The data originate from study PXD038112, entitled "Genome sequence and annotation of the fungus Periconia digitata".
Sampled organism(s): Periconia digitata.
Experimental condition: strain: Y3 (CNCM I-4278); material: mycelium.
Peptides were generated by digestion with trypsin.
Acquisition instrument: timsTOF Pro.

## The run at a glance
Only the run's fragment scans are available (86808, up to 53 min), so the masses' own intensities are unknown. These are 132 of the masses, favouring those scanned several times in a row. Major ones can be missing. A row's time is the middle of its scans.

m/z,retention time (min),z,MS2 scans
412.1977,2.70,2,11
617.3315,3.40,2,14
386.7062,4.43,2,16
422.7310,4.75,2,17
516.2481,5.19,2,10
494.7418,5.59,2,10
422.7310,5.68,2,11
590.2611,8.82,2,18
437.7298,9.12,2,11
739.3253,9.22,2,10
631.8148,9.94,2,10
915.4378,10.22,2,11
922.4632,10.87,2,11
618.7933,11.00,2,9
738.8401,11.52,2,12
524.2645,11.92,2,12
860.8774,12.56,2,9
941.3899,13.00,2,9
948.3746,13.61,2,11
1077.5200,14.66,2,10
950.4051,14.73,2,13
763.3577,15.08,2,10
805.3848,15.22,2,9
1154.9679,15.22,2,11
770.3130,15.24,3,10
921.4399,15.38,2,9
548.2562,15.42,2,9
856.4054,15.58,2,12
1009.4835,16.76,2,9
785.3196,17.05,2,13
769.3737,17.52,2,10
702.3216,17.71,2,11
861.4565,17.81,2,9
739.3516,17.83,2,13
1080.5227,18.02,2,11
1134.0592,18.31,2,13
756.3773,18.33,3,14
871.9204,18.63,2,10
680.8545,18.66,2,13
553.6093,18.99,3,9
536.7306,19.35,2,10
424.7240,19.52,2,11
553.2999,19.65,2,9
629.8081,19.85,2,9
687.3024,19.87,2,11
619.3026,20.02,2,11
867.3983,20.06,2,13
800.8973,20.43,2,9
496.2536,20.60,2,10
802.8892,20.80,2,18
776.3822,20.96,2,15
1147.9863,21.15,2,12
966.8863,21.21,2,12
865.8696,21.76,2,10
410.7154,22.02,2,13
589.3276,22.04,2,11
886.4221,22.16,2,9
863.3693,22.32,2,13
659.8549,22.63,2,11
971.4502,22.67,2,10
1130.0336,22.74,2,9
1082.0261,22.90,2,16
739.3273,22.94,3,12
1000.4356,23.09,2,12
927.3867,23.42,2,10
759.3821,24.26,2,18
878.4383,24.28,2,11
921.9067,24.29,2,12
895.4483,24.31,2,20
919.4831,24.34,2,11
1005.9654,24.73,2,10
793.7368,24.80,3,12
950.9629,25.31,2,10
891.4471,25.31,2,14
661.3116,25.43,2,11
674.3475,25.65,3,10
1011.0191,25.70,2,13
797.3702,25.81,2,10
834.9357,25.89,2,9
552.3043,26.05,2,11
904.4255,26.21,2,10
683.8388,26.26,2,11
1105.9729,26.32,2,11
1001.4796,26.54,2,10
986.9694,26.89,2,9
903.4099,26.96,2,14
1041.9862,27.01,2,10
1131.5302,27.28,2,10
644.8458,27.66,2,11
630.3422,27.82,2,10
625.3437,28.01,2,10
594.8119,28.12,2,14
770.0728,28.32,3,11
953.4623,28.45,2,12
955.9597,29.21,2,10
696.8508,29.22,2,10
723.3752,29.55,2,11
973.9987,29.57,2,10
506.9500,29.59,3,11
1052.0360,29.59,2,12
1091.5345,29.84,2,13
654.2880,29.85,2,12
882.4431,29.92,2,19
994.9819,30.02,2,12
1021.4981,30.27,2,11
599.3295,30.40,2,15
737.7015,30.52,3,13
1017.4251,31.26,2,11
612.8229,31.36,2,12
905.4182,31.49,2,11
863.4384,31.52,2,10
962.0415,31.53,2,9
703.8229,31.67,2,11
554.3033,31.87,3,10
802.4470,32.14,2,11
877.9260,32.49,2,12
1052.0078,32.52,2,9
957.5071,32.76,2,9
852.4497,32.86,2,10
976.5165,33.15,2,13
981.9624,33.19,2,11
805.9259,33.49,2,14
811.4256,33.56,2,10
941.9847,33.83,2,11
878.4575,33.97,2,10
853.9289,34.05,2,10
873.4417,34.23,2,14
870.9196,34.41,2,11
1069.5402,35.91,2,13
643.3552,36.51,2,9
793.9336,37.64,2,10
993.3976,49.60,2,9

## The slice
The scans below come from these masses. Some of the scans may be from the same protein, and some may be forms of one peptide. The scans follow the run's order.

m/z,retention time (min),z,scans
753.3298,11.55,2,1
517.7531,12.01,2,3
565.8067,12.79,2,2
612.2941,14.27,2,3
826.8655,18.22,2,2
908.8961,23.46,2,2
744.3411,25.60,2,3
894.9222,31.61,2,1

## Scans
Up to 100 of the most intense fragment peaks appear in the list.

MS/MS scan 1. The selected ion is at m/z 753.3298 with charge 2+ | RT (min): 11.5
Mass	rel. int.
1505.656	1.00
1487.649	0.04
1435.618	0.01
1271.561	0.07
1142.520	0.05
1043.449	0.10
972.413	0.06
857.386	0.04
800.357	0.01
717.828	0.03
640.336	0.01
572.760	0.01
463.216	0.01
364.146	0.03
Proposed sequence: AYEVADGC[Carbamidomethyl]HDQIK (confident, 99%)
What each peak is: 364.15 (b3); 463.22 (b4); 640.34 (y5); 800.36 (y6); 857.39 (y7); 972.41 (y8); 1043.45 (y9); 1142.52 (y10); 1271.56 (y11); 1505.66 (precursor)

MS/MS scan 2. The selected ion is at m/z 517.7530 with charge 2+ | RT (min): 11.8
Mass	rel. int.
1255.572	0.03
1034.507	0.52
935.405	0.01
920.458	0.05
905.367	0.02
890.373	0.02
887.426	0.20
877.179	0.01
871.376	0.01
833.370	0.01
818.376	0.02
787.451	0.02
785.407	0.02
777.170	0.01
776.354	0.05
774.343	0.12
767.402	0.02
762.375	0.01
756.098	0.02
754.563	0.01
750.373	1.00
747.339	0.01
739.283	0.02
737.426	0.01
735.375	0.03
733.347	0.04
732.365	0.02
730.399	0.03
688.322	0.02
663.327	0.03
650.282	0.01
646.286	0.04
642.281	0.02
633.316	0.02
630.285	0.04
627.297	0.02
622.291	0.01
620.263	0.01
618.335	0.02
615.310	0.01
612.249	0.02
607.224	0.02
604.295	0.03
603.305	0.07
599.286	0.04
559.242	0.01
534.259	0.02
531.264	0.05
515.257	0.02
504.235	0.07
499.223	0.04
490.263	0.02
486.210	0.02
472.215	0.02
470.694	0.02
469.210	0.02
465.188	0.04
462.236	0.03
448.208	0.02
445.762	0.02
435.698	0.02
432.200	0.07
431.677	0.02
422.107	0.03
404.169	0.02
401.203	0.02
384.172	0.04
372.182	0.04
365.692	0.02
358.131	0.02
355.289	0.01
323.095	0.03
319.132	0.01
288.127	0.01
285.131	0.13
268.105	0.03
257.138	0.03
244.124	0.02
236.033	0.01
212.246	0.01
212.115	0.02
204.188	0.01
Proposed sequence: FHFVDQNK (confident, 99%)
What each peak is: 244.12 (y2-NH3); 257.14 (a2); 285.13 (b2); 358.13 (internal DQN); 372.18 (y3-NH3); 432.20 (b3); 435.70 (b7-H2O 2+); 499.22 (internal HFVD); 504.24 (y4); 531.26 (b4); 603.31 (y5); 646.29 (b5); 732.37 (y6-H2O); 733.35 (y6-NH3); 750.37 (y6); 774.34 (b6); 871.38 (b7-NH3); 887.43 (y7)

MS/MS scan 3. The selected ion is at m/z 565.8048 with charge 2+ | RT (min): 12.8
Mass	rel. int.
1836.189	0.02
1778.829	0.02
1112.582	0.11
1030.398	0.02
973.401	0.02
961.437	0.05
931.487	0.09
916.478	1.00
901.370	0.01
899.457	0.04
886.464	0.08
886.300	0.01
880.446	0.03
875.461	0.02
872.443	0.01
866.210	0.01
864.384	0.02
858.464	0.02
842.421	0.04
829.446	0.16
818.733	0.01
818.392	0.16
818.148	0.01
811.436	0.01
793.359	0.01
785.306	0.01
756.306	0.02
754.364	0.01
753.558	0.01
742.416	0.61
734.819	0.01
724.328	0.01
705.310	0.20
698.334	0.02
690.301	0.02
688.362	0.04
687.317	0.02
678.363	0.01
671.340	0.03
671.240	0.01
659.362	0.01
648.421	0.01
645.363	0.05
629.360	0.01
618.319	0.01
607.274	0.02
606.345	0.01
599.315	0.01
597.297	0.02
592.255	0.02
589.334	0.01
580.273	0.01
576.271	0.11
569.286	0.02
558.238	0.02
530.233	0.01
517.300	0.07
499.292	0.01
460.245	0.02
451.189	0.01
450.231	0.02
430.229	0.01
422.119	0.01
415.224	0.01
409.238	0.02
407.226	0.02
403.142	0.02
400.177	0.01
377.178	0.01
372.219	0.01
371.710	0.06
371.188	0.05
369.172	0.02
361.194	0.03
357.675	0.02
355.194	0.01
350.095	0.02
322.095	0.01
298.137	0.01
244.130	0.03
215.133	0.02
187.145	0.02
Proposed sequence: TISSPQGATIR (confident, 99%)
What each peak is: 187.15 (a2); 371.19 (b4-H2O); 371.71 (y7 2+); 372.22 (y3-NH3); 400.18 (internal SSPQ); 415.22 (y8 2+); 450.23 (y9-NH3 2+); 499.29 (y5-H2O); 517.30 (y5); 645.36 (y6); 671.34 (b7); 742.42 (y7); 811.44 (y8-H2O); 829.45 (y8); 899.46 (y9-NH3); 916.48 (y9)

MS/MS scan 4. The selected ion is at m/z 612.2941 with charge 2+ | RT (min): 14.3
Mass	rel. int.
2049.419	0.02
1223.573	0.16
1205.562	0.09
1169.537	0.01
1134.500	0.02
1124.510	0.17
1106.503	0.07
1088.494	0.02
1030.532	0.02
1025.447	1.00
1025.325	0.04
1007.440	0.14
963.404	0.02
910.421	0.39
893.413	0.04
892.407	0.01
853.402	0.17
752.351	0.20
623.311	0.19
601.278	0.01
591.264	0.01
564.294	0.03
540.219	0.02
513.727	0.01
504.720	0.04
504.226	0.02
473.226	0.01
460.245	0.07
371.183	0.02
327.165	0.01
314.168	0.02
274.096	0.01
Proposed sequence: VVDGTEYGEVR (confident, 99%)
What each peak is: 314.17 (b3); 460.25 (y4); 504.23 (y9-H2O 2+); 504.72 (y9-NH3 2+); 601.28 (b6); 623.31 (y5); 752.35 (y6); 853.40 (y7); 892.41 (y8-H2O); 910.42 (y8); 1007.44 (y9-H2O); 1025.45 (y9); 1106.50 (y10-H2O); 1124.51 (y10); 1223.57 (precursor)

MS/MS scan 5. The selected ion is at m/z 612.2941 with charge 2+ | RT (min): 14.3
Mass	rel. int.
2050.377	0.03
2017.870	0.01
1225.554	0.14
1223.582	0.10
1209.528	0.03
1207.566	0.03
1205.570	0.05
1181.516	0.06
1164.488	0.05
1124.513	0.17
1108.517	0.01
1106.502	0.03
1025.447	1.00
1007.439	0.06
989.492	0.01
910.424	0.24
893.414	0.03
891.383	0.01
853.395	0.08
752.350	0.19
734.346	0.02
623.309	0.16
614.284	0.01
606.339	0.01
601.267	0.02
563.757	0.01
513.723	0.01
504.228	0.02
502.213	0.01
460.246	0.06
The same precursor as scan 4 and at about the same time. Recurring here: scan 4's b6, y4, y5, y6, y7, y8, y9 and y10.
Proposed sequence: VVDGTEYGEVR (confident, 99%)
What each peak is: 460.25 (y4); 504.23 (y9-H2O 2+); 601.27 (b6); 623.31 (y5); 734.35 (y6-H2O); 752.35 (y6); 853.40 (y7); 910.42 (y8); 1007.44 (y9-H2O); 1025.45 (y9); 1106.50 (y10-H2O); 1124.51 (y10); 1223.58 (precursor)

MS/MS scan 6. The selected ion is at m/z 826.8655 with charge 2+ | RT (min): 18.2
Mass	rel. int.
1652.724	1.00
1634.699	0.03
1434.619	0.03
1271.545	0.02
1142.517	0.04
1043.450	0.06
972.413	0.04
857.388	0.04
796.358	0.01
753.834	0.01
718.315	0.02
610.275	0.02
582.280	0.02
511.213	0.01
Against scan 1, this peptide measures about 147.07 Da heavier. The peaks in common include scan 1's y7, y8, y9, y10 and y11. Shifted by that mass: scan 1's b3 to 511.21 (b4 here), b4 to 610.28 (b5 here).
Proposed sequence: FAYEVADGC[Carbamidomethyl]HDQIK (confident, 99%)
What each peak is: 511.21 (b4); 610.28 (b5); 796.36 (b7); 857.39 (y7); 972.41 (y8); 1043.45 (y9); 1142.52 (y10); 1271.55 (y11); 1434.62 (y12); 1652.72 (precursor)

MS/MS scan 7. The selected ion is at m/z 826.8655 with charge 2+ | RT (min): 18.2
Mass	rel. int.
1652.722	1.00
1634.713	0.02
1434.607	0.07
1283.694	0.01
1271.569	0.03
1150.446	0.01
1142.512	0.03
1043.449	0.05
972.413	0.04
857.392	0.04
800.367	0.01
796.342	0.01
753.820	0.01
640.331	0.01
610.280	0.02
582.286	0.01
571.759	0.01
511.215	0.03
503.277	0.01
Same precursor as scan 6 and at about the same time. Shared peaks include that scan's b5, b7, y7, y8, y9, y10, y11 and y12.
Proposed sequence: FAYEVADGC[Carbamidomethyl]HDQIK (confident, 99%)
What each peak is: 503.28 (y4); 511.22 (b4); 571.76 (y10 2+); 582.29 (a5); 610.28 (b5); 640.33 (y5); 753.82 (b13 2+); 796.34 (b7); 800.37 (y6); 857.39 (y7); 972.41 (y8); 1043.45 (y9); 1142.51 (y10); 1150.45 (b10); 1271.57 (y11); 1434.61 (y12); 1652.72 (precursor)

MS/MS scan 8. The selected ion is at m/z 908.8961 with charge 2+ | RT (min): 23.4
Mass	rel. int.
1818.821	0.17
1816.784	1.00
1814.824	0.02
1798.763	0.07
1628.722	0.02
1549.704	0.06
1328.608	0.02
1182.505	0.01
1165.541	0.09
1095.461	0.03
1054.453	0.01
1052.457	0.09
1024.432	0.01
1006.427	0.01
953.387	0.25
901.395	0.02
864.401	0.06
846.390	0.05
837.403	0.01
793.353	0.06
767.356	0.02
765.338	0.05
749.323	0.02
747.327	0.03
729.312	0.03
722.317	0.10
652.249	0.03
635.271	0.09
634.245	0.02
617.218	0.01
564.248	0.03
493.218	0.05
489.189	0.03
Proposed sequence: TSANDYLVC[Carbamidomethyl]ASAAGTC[Carbamidomethyl]R (confident, 99%)
What each peak is: 489.19 (b5); 493.22 (y4); 564.25 (y5); 634.25 (b6-H2O); 652.25 (b6); 722.32 (y7); 747.33 (b7-H2O); 765.34 (b7); 793.35 (y8); 846.39 (b8-H2O); 864.40 (b8); 953.39 (y9); 1006.43 (b9-H2O); 1024.43 (b9); 1052.46 (y10); 1095.46 (b10); 1165.54 (y11); 1182.51 (b11); 1328.61 (y12); 1628.72 (y15); 1816.78 (precursor)

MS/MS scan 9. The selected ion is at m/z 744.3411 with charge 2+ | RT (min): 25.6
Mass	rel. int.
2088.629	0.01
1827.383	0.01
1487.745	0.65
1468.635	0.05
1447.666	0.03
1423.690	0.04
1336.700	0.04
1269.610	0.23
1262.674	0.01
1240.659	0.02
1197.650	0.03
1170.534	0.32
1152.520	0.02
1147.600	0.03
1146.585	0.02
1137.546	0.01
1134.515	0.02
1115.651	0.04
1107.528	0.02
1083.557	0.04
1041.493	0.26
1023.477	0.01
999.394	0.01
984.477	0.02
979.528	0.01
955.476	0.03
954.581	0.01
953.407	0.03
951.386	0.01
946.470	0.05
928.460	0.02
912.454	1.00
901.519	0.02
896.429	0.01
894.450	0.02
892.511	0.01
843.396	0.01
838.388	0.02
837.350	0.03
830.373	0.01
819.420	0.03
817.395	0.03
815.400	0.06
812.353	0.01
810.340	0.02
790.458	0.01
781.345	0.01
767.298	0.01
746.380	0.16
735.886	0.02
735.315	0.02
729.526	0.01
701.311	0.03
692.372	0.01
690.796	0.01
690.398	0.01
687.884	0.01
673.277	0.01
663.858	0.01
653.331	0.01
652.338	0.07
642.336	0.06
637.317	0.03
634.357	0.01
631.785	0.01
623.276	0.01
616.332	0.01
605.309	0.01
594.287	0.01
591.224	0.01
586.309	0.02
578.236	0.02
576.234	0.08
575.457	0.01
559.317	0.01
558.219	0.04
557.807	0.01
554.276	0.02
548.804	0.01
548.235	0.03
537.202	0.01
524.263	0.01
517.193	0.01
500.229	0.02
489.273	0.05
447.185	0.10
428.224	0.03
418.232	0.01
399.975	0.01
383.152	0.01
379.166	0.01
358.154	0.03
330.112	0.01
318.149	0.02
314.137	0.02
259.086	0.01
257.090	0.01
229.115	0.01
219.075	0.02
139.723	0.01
Proposed sequence: SMVEEPYYAVSGR (confident, 99%)
What each peak is: 219.08 (b2); 229.12 (internal VE); 318.15 (b3); 418.23 (y4); 447.19 (b4); 489.27 (y5); 548.24 (a5); 558.22 (b5-H2O); 576.23 (b5); 594.29 (internal PYYAV); 652.34 (y6); 673.28 (b6); 815.40 (y7); 894.45 (y8-H2O); 912.45 (y8); 999.39 (b8); 1023.48 (y9-H2O); 1041.49 (y9); 1152.52 (y10-H2O); 1170.53 (y10); 1269.61 (y11)

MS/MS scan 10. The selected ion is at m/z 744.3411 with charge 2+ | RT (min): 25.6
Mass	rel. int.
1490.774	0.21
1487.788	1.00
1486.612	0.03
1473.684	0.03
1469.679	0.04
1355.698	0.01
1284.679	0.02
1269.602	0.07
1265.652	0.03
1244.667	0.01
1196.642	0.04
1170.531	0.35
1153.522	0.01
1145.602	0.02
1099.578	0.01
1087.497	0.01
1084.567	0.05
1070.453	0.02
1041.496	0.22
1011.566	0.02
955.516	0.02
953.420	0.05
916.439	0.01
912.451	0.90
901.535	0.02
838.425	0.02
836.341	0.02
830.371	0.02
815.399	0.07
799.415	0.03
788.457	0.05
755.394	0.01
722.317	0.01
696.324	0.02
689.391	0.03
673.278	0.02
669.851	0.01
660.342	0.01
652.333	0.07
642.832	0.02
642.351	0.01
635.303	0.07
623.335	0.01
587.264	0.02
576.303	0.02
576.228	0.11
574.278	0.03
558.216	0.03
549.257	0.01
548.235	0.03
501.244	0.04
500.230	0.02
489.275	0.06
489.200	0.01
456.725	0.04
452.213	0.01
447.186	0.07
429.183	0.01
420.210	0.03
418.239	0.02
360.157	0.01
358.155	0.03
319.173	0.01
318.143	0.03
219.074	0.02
The same precursor as scan 9 and at about the same time. Recurring here: that scan's y4, y5, y6, y7, y8, y9, y10 and y11.
Proposed sequence: SMVEEPYYAVSGR (confident, 99%)
What each peak is: 219.07 (b2); 318.14 (b3); 319.17 (y3); 358.16 (internal VEE); 360.16 (internal MVE); 418.24 (y4); 429.18 (b4-H2O); 447.19 (b4); 456.73 (y8 2+); 489.20 (internal MVEE); 489.28 (y5); 548.24 (a5); 558.22 (b5-H2O); 576.23 (b5); 635.30 (y11 2+); 652.33 (y6); 673.28 (b6); 815.40 (y7); 836.34 (b7); 912.45 (y8); 1041.50 (y9); 1070.45 (b9); 1153.52 (y10-NH3); 1170.53 (y10); 1269.60 (y11)
Apparently also in the isolation window: DKVDEIVLVGGSTR [z=2] - 576.30 (y6); 587.26 (b5); 689.39 (y7); 788.46 (y8); 799.42 (b7); 901.54 (y9); 1011.57 (b9); 1145.60 (y11); 1244.67 (y12)

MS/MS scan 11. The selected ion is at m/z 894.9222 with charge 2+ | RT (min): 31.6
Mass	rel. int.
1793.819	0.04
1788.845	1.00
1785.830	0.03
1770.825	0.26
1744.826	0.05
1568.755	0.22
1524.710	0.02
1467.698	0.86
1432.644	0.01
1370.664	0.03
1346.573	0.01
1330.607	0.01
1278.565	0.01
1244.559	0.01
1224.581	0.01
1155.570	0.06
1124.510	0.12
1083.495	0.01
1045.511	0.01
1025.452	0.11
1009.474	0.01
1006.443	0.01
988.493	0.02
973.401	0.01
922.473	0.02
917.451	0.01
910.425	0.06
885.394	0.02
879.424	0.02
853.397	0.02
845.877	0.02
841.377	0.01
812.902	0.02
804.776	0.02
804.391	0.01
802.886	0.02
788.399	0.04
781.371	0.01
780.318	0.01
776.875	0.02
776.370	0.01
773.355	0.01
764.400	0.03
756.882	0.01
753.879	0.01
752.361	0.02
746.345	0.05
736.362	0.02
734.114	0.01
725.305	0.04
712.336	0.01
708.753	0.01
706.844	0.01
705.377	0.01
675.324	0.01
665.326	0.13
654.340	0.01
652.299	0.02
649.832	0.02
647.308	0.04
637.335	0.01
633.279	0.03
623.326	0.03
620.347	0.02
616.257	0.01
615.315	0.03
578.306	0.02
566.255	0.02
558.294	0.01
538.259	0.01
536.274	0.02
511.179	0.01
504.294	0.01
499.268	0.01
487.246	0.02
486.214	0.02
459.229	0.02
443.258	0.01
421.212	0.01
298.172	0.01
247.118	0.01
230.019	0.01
Compared with scan 4, the neutral mass is about 565.26 Da heavier. Shared peaks include scan 4's y5, y6, y7, y8, y9 and y10. Moved by the same mass: scan 4's b3 to 879.42 (b8 here).
Proposed sequence: GYTPFVVDGTEYGEVR (confident, 99%)
What each peak is: 558.29 (internal PFVVD); 566.26 (b5); 615.32 (internal PFVVDG); 623.33 (y5); 637.34 (a6); 647.31 (b6-H2O); 665.33 (b6); 752.36 (y6); 764.40 (b7); 776.37 (y14-NH3 2+); 853.40 (y7); 879.42 (b8); 910.43 (y8); 1025.45 (y9); 1124.51 (y10); 1370.66 (y12); 1467.70 (y13); 1568.76 (y14); 1788.85 (precursor)

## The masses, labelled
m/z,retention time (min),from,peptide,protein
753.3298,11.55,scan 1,AYEVADGC[Carbamidomethyl]HDQIK,Carboxypeptidase (A0A9W4UCA2)
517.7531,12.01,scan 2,FHFVDQNK,Carboxypeptidase (A0A9W4UCA2)
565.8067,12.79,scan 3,TISSPQGATIR,Carboxypeptidase (A0A9W4UCA2)
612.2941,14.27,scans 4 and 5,VVDGTEYGEVR,Carboxypeptidase (A0A9W4UCA2)
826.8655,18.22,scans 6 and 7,FAYEVADGC[Carbamidomethyl]HDQIK,Carboxypeptidase (A0A9W4UCA2)
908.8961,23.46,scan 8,TSANDYLVC[Carbamidomethyl]ASAAGTC[Carbamidomethyl]R,Carboxypeptidase (A0A9W4UCA2)
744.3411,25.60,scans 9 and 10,SMVEEPYYAVSGR,Carboxypeptidase (A0A9W4UCA2)
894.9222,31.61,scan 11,GYTPFVVDGTEYGEVR,Carboxypeptidase (A0A9W4UCA2)

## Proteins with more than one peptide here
- Scans 1, 2, 3, 4, 5, 6, 7, 8, 9, 10 and 11: 8 peptides of Carboxypeptidase (PDIGIT_LOCUS4677, A0A9W4UCA2). These scans cover residues 41-51, 166-173, 288-301, 309-338 and 448-463 of its 558 residues.